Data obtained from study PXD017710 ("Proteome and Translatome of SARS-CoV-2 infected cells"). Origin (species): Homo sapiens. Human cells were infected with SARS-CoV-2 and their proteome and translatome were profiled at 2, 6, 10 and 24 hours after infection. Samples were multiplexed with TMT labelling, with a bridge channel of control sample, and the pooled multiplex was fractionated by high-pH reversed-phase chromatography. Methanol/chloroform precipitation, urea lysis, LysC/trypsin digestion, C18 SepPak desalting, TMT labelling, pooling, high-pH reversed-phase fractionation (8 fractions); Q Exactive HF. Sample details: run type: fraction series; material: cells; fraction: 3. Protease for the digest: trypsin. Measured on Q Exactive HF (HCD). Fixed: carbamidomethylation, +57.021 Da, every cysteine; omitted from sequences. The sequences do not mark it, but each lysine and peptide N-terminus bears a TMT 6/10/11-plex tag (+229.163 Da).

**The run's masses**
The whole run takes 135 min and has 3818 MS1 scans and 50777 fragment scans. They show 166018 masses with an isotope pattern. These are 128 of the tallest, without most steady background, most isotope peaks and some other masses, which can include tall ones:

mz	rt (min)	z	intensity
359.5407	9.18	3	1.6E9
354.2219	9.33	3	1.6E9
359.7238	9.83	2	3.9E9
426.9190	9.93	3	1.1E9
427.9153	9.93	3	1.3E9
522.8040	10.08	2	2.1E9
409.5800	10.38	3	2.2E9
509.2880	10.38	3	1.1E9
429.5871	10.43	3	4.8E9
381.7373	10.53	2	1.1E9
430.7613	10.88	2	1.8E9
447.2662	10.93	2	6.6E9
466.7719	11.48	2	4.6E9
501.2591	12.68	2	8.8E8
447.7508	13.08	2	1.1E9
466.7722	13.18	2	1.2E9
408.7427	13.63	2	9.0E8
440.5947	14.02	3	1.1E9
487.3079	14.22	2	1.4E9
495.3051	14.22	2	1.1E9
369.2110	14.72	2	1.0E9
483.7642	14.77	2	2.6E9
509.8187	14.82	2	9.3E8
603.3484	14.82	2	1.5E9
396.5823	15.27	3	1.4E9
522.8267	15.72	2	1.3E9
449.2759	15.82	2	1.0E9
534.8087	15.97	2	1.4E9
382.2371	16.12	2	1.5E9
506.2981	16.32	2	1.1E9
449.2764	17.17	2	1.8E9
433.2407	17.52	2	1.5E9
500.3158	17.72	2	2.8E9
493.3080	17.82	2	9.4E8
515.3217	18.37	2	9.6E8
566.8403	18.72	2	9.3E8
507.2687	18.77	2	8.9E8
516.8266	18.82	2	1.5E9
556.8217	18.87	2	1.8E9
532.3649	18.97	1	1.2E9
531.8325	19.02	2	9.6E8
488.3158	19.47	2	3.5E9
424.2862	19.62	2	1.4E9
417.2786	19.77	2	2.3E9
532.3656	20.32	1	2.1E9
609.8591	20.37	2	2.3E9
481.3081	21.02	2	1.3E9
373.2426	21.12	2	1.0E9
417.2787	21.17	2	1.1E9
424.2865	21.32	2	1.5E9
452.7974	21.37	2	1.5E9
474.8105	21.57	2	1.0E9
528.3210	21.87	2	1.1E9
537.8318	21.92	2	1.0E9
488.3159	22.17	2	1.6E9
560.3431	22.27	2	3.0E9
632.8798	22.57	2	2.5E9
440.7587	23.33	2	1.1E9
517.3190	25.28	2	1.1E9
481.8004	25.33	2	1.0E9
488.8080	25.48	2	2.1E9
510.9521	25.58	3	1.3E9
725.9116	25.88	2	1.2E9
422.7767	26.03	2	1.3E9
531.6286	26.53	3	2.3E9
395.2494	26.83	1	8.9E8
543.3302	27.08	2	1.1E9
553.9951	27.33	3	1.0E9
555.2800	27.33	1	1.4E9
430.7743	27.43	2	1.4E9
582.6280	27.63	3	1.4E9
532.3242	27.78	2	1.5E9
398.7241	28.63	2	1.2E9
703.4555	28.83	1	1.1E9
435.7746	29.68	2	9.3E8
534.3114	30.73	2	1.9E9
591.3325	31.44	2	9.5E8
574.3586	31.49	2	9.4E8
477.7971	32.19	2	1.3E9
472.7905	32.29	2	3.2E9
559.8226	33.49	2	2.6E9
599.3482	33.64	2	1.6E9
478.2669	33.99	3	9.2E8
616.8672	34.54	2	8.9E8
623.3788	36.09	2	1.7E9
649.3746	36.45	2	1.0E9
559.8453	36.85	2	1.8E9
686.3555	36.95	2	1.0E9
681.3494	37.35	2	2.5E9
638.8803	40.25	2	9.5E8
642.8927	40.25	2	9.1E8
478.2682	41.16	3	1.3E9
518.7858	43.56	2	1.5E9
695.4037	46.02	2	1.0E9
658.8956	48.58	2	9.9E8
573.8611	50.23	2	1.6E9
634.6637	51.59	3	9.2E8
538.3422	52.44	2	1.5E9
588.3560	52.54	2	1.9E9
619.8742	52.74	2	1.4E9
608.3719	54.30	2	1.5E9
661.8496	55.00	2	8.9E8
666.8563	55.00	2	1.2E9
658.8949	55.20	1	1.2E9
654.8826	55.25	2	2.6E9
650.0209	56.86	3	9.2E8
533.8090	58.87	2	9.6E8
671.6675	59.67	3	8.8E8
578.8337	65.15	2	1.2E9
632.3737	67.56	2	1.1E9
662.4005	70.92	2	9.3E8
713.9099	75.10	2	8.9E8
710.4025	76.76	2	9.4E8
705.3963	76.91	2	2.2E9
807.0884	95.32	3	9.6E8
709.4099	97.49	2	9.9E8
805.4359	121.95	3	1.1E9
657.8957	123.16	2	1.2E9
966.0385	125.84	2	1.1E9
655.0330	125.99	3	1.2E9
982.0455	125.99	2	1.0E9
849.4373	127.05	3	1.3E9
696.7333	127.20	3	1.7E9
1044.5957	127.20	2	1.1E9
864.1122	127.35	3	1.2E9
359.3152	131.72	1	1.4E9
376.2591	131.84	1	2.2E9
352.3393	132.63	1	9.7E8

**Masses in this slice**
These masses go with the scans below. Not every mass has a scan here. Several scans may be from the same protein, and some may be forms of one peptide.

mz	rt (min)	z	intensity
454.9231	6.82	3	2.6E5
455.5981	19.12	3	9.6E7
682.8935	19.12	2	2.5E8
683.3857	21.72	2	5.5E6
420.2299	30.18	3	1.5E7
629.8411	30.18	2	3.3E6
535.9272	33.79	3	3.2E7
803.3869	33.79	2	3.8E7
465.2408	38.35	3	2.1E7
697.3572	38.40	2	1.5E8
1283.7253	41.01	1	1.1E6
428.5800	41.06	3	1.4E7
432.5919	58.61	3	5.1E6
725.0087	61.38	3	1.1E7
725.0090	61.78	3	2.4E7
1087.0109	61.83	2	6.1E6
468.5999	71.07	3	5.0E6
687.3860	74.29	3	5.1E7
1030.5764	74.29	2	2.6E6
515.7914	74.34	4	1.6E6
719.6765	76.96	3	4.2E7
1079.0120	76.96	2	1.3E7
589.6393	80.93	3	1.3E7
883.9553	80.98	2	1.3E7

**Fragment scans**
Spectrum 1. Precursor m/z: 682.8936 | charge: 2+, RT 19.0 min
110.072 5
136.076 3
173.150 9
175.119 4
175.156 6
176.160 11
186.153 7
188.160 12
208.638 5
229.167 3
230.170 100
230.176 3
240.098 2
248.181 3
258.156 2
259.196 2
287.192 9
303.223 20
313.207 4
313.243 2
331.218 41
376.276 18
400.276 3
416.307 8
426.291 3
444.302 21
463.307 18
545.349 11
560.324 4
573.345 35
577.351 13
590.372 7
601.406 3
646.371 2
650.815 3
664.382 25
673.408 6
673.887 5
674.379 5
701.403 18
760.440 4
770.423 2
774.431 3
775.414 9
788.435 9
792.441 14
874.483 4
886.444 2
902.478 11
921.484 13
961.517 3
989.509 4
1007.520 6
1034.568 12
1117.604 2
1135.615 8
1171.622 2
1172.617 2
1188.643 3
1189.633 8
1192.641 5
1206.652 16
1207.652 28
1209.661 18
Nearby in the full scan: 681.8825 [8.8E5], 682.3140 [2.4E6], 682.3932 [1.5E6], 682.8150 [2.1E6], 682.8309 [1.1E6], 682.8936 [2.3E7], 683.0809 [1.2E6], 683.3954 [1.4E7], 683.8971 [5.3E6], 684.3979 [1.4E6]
Peak labels: 376.276 is y1, 463.307 is y2, 577.351 is y3, 664.382 is y4, 792.441 is y5, 921.484 is y6, 1034.568 is y7, 331.218 is b1, 444.302 is b2, 573.345 is b3, 701.403 is b4, 788.435 is b5, 902.478 is b6, 989.509 is b7, 560.324 is y3-NH3, 646.371 is y4-H2O, 774.431 is y5-H2O, 775.414 is y5-NH3, 426.291 is b2-H2O, 770.423 is b5-H2O, 303.223 is a1, 416.307 is a2, 545.349 is a3, 673.408 is a4, 760.440 is a5, 874.483 is a6, 961.517 is a7, 673.887 is parent-H2O^2+, 674.379 is parent-NH3^2+, 230.170 is cleaved tag
Sequence: TLEQSNSK, high

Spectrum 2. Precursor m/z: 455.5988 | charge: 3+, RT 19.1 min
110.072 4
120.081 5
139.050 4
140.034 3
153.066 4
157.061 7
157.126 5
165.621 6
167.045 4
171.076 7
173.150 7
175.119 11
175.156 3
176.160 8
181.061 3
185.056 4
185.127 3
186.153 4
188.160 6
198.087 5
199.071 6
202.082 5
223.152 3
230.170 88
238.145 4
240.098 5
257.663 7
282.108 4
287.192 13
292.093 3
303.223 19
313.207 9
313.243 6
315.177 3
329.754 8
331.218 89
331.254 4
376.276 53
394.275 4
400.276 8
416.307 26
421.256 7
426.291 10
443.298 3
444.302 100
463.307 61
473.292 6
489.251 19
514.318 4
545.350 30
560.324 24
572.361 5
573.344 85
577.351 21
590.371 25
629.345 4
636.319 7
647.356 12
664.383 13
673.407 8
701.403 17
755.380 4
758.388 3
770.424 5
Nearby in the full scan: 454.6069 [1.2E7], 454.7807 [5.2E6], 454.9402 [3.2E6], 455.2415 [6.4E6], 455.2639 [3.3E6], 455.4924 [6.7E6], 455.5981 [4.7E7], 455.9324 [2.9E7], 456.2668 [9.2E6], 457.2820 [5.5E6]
Same neutral mass as scan 1, in a different charge state and at about the same time. The peaks in common include that scan's b1, b2, b3, b4, y1, y2, y3 and y4.
Peak labels: 376.276 is y1, 463.307 is y2, 577.351 is y3, 664.383 is y4, 331.218 is b1, 444.302 is b2, 573.344 is b3, 701.403 is b4, 223.152 is y2-H2O^2+, 560.324 is y3-NH3, 647.356 is y4-NH3, 426.291 is b2-H2O, 770.424 is b5-H2O, 303.223 is a1, 416.307 is a2, 545.350 is a3, 673.407 is a4, 202.082 is int SN, 230.170 is cleaved tag
Sequence: TLEQSNSK, high

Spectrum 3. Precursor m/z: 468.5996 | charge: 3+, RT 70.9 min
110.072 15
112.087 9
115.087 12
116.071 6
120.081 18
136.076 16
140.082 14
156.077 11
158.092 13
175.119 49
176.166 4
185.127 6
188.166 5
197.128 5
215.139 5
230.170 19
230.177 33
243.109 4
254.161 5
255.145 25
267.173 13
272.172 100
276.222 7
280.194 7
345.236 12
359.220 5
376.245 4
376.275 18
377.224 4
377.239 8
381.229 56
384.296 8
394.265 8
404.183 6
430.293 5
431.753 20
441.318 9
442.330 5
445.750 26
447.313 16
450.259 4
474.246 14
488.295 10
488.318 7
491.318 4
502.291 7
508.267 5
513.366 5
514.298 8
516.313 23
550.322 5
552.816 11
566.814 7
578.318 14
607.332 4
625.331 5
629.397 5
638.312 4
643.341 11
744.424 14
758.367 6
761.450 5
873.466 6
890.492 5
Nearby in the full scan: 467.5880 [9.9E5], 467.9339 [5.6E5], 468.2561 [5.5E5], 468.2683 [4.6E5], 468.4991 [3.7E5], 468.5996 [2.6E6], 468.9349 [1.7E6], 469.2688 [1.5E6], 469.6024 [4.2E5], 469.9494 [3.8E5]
Peak labels: 175.119 is y1, 272.172 is y2, 514.298 is y4, 643.341 is y5, 758.367 is y6, 377.239 is b1, 267.173 is b2^2+, 761.450 is b4, 381.229 is b4^2+, 890.492 is b5, 445.750 is b5^2+, 502.291 is b6^2+, 566.814 is b7^2+, 158.092 is y1-NH3, 254.161 is y2-H2O, 255.145 is y2-NH3, 625.331 is y5-H2O, 516.313 is b2-NH3, 629.397 is b3-NH3, 744.424 is b4-NH3, 873.466 is b5-NH3, 112.087 is imm(R-NH3), 120.081 is imm(F), 230.170 is cleaved tag
Sequence: FRIDELEPR, high

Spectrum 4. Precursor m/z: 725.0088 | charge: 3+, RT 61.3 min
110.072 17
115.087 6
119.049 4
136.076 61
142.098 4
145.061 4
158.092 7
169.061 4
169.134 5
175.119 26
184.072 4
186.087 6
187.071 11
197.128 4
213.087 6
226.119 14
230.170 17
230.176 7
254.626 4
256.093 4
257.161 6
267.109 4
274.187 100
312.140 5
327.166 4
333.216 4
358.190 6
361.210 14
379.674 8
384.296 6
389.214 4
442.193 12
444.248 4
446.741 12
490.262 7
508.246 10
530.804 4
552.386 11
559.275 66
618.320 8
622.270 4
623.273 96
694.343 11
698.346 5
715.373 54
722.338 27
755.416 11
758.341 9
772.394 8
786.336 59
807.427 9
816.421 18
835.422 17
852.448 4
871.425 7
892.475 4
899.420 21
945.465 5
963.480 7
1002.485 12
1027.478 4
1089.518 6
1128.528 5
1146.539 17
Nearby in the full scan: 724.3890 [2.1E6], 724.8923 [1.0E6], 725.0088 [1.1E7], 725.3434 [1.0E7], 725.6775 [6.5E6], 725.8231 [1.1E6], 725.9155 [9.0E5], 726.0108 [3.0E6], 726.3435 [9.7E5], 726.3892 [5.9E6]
Peak labels: 175.119 is y1, 274.187 is y2, 389.214 is y3, 490.262 is y4, 618.320 is y5, 715.373 is y6, 358.190 is y6^2+, 816.421 is y7, 945.465 is y8, 1002.485 is y9, 1089.518 is y10, 1146.539 is y11, 694.343 is y13^2+, 361.210 is b1, 508.246 is b2, 623.273 is b3, 786.336 is b4, 899.420 is b5, 1027.478 is b6, 158.092 is y1-NH3, 257.161 is y2-NH3, 698.346 is y6-NH3, 1128.528 is y11-H2O, 444.248 is b2-CH4SO, 559.275 is b3-CH4SO, 722.338 is b4-CH4SO, 835.422 is b5-CH4SO, 963.480 is b6-CH4SO, 333.216 is a1, 758.341 is a4, 871.425 is a5, 145.061 is int GS, 169.061 is int GE-H2O, 186.087 is int QG, 187.071 is int GE, 226.119 is int PQ, 327.166 is int TPQ, 442.193 is int PQTD, 136.076 is imm(Y), 230.170 is cleaved tag
Sequence: MM[Oxidation]DYLQGSGETPQTDVR, high

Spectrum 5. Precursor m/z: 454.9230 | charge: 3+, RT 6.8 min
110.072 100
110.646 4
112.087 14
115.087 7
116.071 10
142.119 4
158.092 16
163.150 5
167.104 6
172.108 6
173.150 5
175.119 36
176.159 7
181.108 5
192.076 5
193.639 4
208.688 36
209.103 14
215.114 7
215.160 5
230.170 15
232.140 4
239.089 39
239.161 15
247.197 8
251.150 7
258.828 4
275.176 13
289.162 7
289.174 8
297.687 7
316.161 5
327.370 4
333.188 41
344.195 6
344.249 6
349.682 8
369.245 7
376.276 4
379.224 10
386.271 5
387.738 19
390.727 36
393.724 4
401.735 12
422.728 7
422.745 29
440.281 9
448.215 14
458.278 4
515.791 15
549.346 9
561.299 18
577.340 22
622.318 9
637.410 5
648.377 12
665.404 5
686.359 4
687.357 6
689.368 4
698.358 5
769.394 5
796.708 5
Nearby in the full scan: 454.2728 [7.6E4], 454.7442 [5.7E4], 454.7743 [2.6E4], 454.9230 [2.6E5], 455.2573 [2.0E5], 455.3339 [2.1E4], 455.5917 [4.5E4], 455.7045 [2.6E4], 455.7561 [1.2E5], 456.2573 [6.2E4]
Peak labels: 175.119 is y1, 232.140 is y2, 333.188 is y3, 448.215 is y4, 561.299 is y5, 698.358 is y6, 349.682 is y6^2+, 769.394 is y7, 386.271 is b1, 193.639 is b1^2+, 297.687 is b3^2+, 665.404 is b4, 401.735 is b5^2+, 458.278 is b6^2+, 515.791 is b7^2+, 158.092 is y1-NH3, 215.114 is y2-NH3, 316.161 is y3-NH3, 440.281 is b2-NH3, 577.340 is b3-NH3, 289.174 is b3-NH3^2+, 648.377 is b4-NH3, 637.410 is a4, 181.108 is int AH-CO, 209.103 is int AH, 251.150 is int HL, 110.072 is imm(H), 112.087 is imm(R-NH3), 230.170 is cleaved tag
Sequence: RAHAHLDTGR, high

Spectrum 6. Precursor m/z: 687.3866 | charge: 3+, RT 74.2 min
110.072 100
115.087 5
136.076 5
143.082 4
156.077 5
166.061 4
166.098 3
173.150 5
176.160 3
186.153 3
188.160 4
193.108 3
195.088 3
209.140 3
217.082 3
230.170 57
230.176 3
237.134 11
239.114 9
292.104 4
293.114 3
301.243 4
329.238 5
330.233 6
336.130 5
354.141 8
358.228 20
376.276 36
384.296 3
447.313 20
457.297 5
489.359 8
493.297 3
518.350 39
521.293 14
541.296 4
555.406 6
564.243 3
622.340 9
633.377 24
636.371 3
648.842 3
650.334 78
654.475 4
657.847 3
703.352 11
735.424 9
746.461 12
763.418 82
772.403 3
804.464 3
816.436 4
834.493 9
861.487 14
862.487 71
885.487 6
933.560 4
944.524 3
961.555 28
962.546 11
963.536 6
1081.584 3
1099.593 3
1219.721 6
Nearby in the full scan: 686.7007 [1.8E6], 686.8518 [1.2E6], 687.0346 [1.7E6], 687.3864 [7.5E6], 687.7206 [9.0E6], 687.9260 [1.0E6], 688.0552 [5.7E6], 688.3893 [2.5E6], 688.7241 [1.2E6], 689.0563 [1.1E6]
Peak labels: 376.276 is y1, 447.313 is y2, 518.350 is y3, 633.377 is y4, 746.461 is y5, 861.487 is y6, 1099.593 is y8, 358.228 is b1, 521.293 is b2, 650.334 is b3, 763.418 is b4, 862.487 is b5, 961.555 is b6, 657.847 is b9^2+, 944.524 is b6-NH3, 1081.584 is b7-NH3, 541.296 is b7-NH3^2+, 648.842 is b9-H2O^2+, 330.233 is a1, 493.297 is a2, 622.340 is a3, 735.424 is a4, 834.493 is a5, 933.560 is a6, 115.087 is int AA-CO, 143.082 is int AA, 209.140 is int VH-CO, 217.082 is int TD, 237.134 is int VH, 239.114 is int HT, 293.114 is int YE, 336.130 is int HTD-H2O, 354.141 is int HTD, 110.072 is imm(H), 136.076 is imm(Y), 230.170 is cleaved tag
Sequence: QYELVVHTDIDAAK, high

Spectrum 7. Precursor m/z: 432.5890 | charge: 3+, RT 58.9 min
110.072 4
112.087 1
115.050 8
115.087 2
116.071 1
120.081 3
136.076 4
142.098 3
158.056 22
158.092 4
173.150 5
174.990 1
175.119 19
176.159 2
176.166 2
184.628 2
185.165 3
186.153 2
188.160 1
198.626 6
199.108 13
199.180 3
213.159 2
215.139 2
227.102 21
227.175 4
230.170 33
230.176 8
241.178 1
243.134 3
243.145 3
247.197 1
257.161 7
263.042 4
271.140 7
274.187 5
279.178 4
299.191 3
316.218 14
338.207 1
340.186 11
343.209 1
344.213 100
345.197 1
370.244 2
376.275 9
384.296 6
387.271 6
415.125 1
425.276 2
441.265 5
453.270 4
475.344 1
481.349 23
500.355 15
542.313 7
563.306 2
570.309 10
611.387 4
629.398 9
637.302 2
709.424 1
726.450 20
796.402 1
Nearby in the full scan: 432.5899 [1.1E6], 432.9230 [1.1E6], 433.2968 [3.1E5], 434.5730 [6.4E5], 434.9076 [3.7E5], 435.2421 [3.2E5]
Peak labels: 175.119 is y1, 274.187 is y2, 387.271 is y3, 500.355 is y4, 629.398 is y5, 726.450 is y6, 344.213 is b1, 441.265 is b2, 570.309 is b3, 796.402 is b5, 158.092 is y1-NH3, 257.161 is y2-NH3, 370.244 is y3-NH3, 611.387 is y5-H2O, 709.424 is y6-NH3, 316.218 is a1, 542.313 is a3, 185.165 is int LV-CO, 199.108 is int PE-CO, 199.180 is int LL-CO, 213.159 is int LV, 215.139 is int EL-CO, 227.102 is int PE, 227.175 is int LL, 243.134 is int EL, 340.186 is int PEL, 453.270 is int PELL, 112.087 is imm(R-NH3), 230.170 is cleaved tag
Sequence: NPEPELLVR, high

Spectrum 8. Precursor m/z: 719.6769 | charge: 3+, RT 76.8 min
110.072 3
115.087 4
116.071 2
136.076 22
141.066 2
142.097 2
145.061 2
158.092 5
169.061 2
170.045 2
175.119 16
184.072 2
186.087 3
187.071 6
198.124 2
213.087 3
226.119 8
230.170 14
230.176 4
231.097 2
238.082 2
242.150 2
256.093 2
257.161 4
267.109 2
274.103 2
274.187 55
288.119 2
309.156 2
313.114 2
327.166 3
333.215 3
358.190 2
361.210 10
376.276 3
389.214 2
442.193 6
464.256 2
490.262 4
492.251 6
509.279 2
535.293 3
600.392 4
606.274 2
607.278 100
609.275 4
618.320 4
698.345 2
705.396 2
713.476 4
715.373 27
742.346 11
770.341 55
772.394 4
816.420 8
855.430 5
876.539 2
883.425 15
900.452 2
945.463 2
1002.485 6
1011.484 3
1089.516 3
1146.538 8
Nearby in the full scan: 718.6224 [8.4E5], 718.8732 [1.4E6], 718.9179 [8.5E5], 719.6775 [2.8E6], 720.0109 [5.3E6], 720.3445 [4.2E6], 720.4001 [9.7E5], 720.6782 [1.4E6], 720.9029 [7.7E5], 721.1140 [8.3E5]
Against scan 4, this peptide measures about 16.00 Da lighter. The peaks in common include that scan's y5, y6, y6^2+, y7, y8, y9, y10 and y11. Shifted by that mass: scan 4's b2 to 492.251, b3 to 607.278, b4 to 770.341, b5 to 883.425, b6 to 1011.484.
Peak labels: 175.119 is y1, 274.187 is y2, 389.214 is y3, 490.262 is y4, 618.320 is y5, 715.373 is y6, 358.190 is y6^2+, 816.420 is y7, 945.463 is y8, 1002.485 is y9, 1089.516 is y10, 1146.538 is y11, 361.210 is b1, 492.251 is b2, 607.278 is b3, 770.341 is b4, 883.425 is b5, 1011.484 is b6, 158.092 is y1-NH3, 257.161 is y2-NH3, 698.345 is y6-NH3, 333.215 is a1, 464.256 is a2, 742.346 is a4, 855.430 is a5, 145.061 is int GS, 169.061 is int GE-H2O, 186.087 is int QG, 187.071 is int GE, 198.124 is int PQ-CO, 213.087 is int ET-H2O, 226.119 is int PQ, 231.097 is int ET, 242.150 is int LQ, 256.093 is int SGE-H2O, 274.103 is int SGE, 288.119 is int GET, 309.156 is int TPQ-H2O, 327.166 is int TPQ, 442.193 is int PQTD, 136.076 is imm(Y), 230.170 is cleaved tag
Sequence: MMDYLQGSGETPQTDVR, high

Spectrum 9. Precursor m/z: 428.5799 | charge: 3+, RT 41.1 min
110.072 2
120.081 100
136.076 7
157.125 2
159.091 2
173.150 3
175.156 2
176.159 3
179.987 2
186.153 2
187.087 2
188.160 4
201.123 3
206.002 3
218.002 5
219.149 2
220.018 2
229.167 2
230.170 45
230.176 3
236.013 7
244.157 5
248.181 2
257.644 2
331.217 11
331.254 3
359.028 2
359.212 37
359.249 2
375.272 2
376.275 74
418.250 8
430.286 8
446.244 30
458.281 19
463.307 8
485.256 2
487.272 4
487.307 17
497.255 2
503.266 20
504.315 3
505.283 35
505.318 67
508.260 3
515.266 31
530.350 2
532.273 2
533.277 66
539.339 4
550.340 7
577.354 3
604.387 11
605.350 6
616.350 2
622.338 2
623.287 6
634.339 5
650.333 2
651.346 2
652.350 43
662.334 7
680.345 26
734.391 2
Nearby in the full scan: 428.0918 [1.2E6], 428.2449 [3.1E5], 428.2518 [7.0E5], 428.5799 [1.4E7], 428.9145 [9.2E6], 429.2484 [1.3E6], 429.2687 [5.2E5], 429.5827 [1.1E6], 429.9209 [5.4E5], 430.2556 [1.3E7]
Peak labels: 376.275 is y1, 505.318 is y2, 604.387 is y3, 359.212 is b1, 446.244 is b2, 533.277 is b3, 680.345 is b4, 359.249 is y1-NH3, 487.307 is y2-H2O, 244.157 is y2-H2O^2+, 515.266 is b3-H2O, 662.334 is b4-H2O, 331.217 is a1, 418.250 is a2, 505.283 is a3, 652.350 is a4, 120.081 is imm(F), 230.170 is cleaved tag
Sequence: ESSFVEK, high

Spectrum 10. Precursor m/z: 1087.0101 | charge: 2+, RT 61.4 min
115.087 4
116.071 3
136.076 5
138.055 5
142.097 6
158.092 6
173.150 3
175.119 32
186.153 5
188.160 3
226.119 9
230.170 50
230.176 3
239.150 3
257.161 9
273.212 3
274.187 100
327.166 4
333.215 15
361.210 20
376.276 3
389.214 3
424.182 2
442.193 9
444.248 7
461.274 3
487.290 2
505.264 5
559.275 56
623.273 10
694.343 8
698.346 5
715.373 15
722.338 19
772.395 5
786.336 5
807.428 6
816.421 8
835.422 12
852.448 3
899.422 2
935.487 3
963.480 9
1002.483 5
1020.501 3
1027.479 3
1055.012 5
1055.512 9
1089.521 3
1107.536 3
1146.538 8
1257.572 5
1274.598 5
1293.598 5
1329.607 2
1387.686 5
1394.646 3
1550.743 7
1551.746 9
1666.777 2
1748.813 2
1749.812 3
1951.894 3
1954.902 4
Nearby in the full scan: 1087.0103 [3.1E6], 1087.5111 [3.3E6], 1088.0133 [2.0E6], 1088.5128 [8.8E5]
Same neutral mass as scan 4, in a different charge state and at about the same time. The peaks in common include scan 4's y2, y3, y6, y7, y9, y10, y11 and y13^2+.
Peak labels: 175.119 is y1, 274.187 is y2, 389.214 is y3, 715.373 is y6, 816.421 is y7, 1002.483 is y9, 1089.521 is y10, 1146.538 is y11, 1274.598 is y12, 1387.686 is y13, 694.343 is y13^2+, 1550.743 is y14, 361.210 is b1, 623.273 is b3, 786.336 is b4, 899.422 is b5, 1027.479 is b6, 158.092 is y1-NH3, 257.161 is y2-NH3, 698.346 is y6-NH3, 1257.572 is y12-NH3, 1748.813 is y16-CH4SO, 444.248 is b2-CH4SO, 559.275 is b3-CH4SO, 722.338 is b4-CH4SO, 835.422 is b5-CH4SO, 963.480 is b6-CH4SO, 1020.501 is b7-CH4SO, 1107.536 is b8-CH4SO, 1293.598 is b10-CH4SO, 1394.646 is b11-CH4SO, 333.215 is a1, 1055.012 is parent-CH4SO^2+, 226.119 is int PQ, 327.166 is int TPQ, 442.193 is int PQTD, 136.076 is imm(Y), 230.170 is cleaved tag, 1055.512 is parent-CH4SO^2+ isotope, 1551.746 is y14 isotope, 1749.812 is y16-CH4SO isotope
Sequence: MM[Oxidation]DYLQGSGETPQTDVR, fairly high

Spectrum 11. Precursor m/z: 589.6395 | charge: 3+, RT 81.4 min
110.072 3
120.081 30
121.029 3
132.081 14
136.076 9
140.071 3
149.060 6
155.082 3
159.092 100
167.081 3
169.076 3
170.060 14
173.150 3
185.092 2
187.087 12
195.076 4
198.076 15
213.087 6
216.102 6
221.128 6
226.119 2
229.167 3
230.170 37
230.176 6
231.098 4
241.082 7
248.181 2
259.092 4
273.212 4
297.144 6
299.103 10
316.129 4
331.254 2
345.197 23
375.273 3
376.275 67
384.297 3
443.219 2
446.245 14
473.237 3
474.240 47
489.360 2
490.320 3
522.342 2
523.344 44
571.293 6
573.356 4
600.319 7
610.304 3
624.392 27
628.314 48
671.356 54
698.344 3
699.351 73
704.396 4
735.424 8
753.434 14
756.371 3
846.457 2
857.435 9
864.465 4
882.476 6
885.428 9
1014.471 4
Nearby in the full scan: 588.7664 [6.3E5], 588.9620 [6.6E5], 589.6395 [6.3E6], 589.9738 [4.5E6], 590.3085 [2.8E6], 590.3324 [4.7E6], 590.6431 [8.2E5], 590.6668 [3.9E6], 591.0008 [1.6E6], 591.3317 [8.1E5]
Peak labels: 376.275 is y1, 523.344 is y2, 624.392 is y3, 753.434 is y4, 882.476 is y5, 345.197 is b1, 474.240 is b2, 571.293 is b3, 628.314 is b4, 699.351 is b5, 885.428 is b6, 1014.471 is b7, 735.424 is y4-H2O, 864.465 is y5-H2O, 610.304 is b4-H2O, 446.245 is a2, 600.319 is a4, 671.356 is a5, 857.435 is a6, 155.082 is int PG, 213.087 is int ET-H2O, 226.119 is int PGA, 231.098 is int ET, 241.082 is int EE-H2O, 259.092 is int EE, 316.129 is int WE, 120.081 is imm(F), 159.092 is imm(W), 230.170 is cleaved tag
Sequence: DEPGAWEETFK, high

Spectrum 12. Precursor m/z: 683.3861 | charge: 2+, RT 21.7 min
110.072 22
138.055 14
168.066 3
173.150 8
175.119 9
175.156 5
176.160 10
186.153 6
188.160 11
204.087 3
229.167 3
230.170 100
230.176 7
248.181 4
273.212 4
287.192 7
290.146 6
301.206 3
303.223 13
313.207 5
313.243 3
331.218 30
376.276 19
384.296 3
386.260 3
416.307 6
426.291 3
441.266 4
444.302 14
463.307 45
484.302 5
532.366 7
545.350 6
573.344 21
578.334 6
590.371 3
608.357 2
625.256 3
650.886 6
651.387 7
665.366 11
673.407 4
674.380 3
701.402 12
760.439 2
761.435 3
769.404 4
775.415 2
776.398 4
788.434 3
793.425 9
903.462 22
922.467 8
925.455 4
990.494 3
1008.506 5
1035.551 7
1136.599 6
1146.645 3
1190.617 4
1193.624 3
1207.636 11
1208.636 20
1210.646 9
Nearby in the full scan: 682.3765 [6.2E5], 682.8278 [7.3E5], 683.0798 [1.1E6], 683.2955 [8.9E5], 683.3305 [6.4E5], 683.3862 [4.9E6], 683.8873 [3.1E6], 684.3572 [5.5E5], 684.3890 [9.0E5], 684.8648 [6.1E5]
Against scan 2, this peptide measures about 0.98 Da heavier. Recurring here: that scan's b1, b2, b3, b4, y1 and y2. Moved by the same mass: scan 2's y3 to 578.334, y4 to 665.366.
Peak labels: 376.276 is y1, 463.307 is y2, 578.334 is y3, 665.366 is y4, 793.425 is y5, 922.467 is y6, 1035.551 is y7, 331.218 is b1, 444.302 is b2, 573.344 is b3, 701.402 is b4, 788.434 is b5, 903.462 is b6, 990.494 is b7, 775.415 is y5-H2O, 776.398 is y5-NH3, 426.291 is b2-H2O, 303.223 is a1, 416.307 is a2, 545.350 is a3, 673.407 is a4, 760.439 is a5, 674.380 is parent-H2O^2+, 230.170 is cleaved tag
Sequence: TLEQSN[Deamidated]SK, high

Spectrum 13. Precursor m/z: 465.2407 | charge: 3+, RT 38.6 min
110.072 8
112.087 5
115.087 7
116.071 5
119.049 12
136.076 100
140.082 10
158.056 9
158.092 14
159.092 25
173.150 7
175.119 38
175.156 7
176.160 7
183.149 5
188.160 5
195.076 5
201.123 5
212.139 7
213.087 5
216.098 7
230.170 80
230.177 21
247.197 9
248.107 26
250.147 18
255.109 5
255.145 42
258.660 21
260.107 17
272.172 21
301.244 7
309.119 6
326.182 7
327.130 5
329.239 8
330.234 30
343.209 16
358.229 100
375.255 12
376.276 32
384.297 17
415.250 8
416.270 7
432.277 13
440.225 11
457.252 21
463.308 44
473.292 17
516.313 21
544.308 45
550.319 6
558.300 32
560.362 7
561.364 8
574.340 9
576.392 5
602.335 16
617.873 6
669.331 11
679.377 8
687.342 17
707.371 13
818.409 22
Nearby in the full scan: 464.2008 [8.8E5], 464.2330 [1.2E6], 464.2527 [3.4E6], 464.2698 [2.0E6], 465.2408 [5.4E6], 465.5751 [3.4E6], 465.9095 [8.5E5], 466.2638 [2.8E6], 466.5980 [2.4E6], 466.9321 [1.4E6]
Peak labels: 175.119 is y1, 272.172 is y2, 343.209 is y3, 457.252 is y4, 558.300 is y5, 687.342 is y6, 358.229 is b1, 544.308 is b2, 707.371 is b3, 158.092 is y1-NH3, 255.145 is y2-NH3, 326.182 is y3-NH3, 440.225 is y4-NH3, 669.331 is y6-H2O, 818.409 is b4-H2O, 330.234 is a1, 516.313 is a2, 679.377 is a3, 216.098 is int TN, 112.087 is imm(R-NH3), 136.076 is imm(Y), 159.092 is imm(W), 230.170 is cleaved tag
Sequence: QWYETNAPR, high

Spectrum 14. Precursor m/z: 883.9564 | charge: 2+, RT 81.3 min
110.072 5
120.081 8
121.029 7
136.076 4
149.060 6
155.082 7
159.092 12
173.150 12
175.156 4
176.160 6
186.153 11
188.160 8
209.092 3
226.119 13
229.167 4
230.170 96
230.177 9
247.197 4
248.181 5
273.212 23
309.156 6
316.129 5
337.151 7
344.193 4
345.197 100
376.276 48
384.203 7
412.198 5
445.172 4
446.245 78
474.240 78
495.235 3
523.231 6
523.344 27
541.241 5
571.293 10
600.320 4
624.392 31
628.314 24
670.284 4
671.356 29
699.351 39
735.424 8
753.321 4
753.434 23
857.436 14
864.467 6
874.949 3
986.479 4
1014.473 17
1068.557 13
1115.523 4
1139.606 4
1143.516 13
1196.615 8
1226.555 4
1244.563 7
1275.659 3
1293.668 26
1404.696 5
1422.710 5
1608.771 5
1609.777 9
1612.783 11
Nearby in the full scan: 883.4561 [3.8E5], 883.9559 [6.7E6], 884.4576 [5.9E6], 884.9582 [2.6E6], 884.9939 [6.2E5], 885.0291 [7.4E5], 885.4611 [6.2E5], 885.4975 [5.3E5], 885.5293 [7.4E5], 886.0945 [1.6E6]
The same neutral mass as scan 11, at another charge and at about the same time. The peaks in common include scan 11's b3, b4, b5, b7, y1, y2, y3 and y4.
Peak labels: 376.276 is y1, 523.344 is y2, 624.392 is y3, 753.434 is y4, 1068.557 is y6, 1196.615 is y8, 1293.668 is y9, 1422.710 is y10, 345.197 is b1, 474.240 is b2, 571.293 is b3, 628.314 is b4, 699.351 is b5, 1014.473 is b7, 1143.516 is b8, 1244.563 is b9, 735.424 is y4-H2O, 864.467 is y5-H2O, 1275.659 is y9-H2O, 1404.696 is y10-H2O, 1226.555 is b9-H2O, 446.245 is a2, 600.320 is a4, 671.356 is a5, 986.479 is a7, 1115.523 is a8, 874.949 is parent-H2O^2+, 155.082 is int PG, 226.119 is int PGA, 316.129 is int WE, 412.198 is int PGAW, 445.172 is int WEE, 541.241 is int PGAWE, 670.284 is int PGAWEE, 120.081 is imm(F), 159.092 is imm(W), 230.170 is cleaved tag
Sequence: DEPGAWEETFK, high

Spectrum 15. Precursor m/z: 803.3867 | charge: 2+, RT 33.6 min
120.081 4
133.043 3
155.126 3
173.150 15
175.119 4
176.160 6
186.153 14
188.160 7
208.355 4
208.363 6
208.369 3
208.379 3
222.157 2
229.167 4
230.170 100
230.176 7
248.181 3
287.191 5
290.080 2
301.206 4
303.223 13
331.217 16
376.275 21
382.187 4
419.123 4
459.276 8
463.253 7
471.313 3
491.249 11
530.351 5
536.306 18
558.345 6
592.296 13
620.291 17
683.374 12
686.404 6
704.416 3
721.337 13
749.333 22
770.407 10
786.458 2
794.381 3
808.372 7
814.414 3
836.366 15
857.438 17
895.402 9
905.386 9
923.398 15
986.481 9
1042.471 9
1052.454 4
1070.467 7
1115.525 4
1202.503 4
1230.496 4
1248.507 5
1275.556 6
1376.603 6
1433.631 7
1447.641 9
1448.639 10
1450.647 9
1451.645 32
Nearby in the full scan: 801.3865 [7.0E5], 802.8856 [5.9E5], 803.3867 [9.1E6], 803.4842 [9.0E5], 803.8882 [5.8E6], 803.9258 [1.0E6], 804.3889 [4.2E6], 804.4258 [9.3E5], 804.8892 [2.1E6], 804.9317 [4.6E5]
Peak labels: 376.275 is y1, 536.306 is y2, 683.374 is y3, 770.407 is y4, 857.438 is y5, 986.481 is y6, 1115.525 is y7, 1275.556 is y8, 331.217 is b1, 491.249 is b2, 620.291 is b3, 749.333 is b4, 836.366 is b5, 923.398 is b6, 1070.467 is b7, 1230.496 is b8, 905.386 is b6-H2O, 1052.454 is b7-H2O, 303.223 is a1, 463.253 is a2, 592.296 is a3, 721.337 is a4, 808.372 is a5, 895.402 is a6, 1042.471 is a7, 1202.503 is a8, 794.381 is parent-H2O^2+, 290.080 is int CE, 419.123 is int CEE, 120.081 is imm(F), 133.043 is imm(C(cam)), 230.170 is cleaved tag
Sequence: TCEESSFCK, high

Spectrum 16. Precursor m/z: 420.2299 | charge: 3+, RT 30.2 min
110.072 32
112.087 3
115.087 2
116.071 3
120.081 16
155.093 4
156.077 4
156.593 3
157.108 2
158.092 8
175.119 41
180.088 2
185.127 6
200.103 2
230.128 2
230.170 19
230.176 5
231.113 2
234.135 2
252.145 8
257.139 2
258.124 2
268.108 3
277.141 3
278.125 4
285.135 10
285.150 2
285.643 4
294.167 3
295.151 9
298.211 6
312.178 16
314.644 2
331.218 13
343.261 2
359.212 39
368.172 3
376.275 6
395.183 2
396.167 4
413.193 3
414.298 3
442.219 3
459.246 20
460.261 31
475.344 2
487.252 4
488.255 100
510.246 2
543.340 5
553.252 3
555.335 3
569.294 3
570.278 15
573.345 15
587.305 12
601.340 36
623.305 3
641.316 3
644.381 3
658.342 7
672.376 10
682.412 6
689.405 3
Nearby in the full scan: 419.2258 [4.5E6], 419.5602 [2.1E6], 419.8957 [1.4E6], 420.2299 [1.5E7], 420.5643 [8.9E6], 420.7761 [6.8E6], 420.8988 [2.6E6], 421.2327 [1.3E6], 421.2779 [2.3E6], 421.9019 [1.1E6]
Peak labels: 175.119 is y1, 312.178 is y2, 156.593 is y2^2+, 459.246 is y3, 230.128 is y3^2+, 587.305 is y4, 658.342 is y5, 359.212 is b1, 488.255 is b2, 601.340 is b3, 672.376 is b4, 157.108 is y1-H2O, 158.092 is y1-NH3, 294.167 is y2-H2O, 295.151 is y2-NH3, 442.219 is y3-NH3, 569.294 is y4-H2O, 570.278 is y4-NH3, 285.643 is y4-NH3^2+, 641.316 is y5-NH3, 331.218 is a1, 460.261 is a2, 573.345 is a3, 644.381 is a4, 185.127 is int LA, 200.103 is int AQ, 257.139 is int FH-CO, 285.135 is int FH, 413.193 is int QFH, 110.072 is imm(H), 112.087 is imm(R-NH3), 120.081 is imm(F), 230.170 is cleaved tag
Sequence: EELAQFHR, high

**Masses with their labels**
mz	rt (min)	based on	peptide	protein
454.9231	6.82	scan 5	RAHAHLDTGR	GANAB
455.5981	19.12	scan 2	TLEQSNSK	KRT20 (or a close relative)
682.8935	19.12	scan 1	TLEQSNSK	KRT20 (or a close relative)
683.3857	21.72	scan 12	TLEQSN[Deamidated]SK	KRT20 (or a close relative)
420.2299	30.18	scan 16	EELAQFHR	POR
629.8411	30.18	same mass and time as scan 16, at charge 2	EELAQFHR	POR
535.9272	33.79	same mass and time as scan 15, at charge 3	TCEESSFCK	GANAB
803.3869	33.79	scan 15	TCEESSFCK	GANAB
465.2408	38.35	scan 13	QWYETNAPR	KRT20 (or a close relative)
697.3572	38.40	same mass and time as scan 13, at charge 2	QWYETNAPR	KRT20 (or a close relative)
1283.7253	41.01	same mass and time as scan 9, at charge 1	ESSFVEK	POR
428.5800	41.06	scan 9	ESSFVEK	POR
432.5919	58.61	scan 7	NPEPELLVR	GANAB
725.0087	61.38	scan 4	MM[Oxidation]DYLQGSGETPQTDVR	GANAB
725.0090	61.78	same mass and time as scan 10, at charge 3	MM[Oxidation]DYLQGSGETPQTDVR	GANAB
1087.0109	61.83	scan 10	MM[Oxidation]DYLQGSGETPQTDVR	GANAB
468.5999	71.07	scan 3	FRIDELEPR	GANAB
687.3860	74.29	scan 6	QYELVVHTDIDAAK	POR
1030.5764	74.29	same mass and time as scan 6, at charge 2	QYELVVHTDIDAAK	POR
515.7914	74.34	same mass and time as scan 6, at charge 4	QYELVVHTDIDAAK	POR
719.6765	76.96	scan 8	MMDYLQGSGETPQTDVR	GANAB
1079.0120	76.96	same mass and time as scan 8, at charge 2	MMDYLQGSGETPQTDVR	GANAB
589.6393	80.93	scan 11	DEPGAWEETFK	GANAB
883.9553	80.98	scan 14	DEPGAWEETFK	GANAB

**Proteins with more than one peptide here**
- Scans 1, 2, 12 and 13: 2 peptides of Keratin, type I cytoskeletal 20 (KRT20, P35900). These scans cover residues 90-97 and 104-112 of its 424 residues.
- Scans 3, 4, 5, 7, 8, 10, 11, 14 and 15: 6 peptides of Neutral alpha-glucosidase AB (GANAB, Q14697). These scans cover residues 40-48, 101-109, 221-231, 338-354, 654-662 and 674-683 of its 944 residues.
- Scans 6, 9 and 16: 3 peptides of NADPH--cytochrome P450 reductase (POR, P16435). These scans cover residues 66-72, 244-257 and 577-584 of its 677 residues.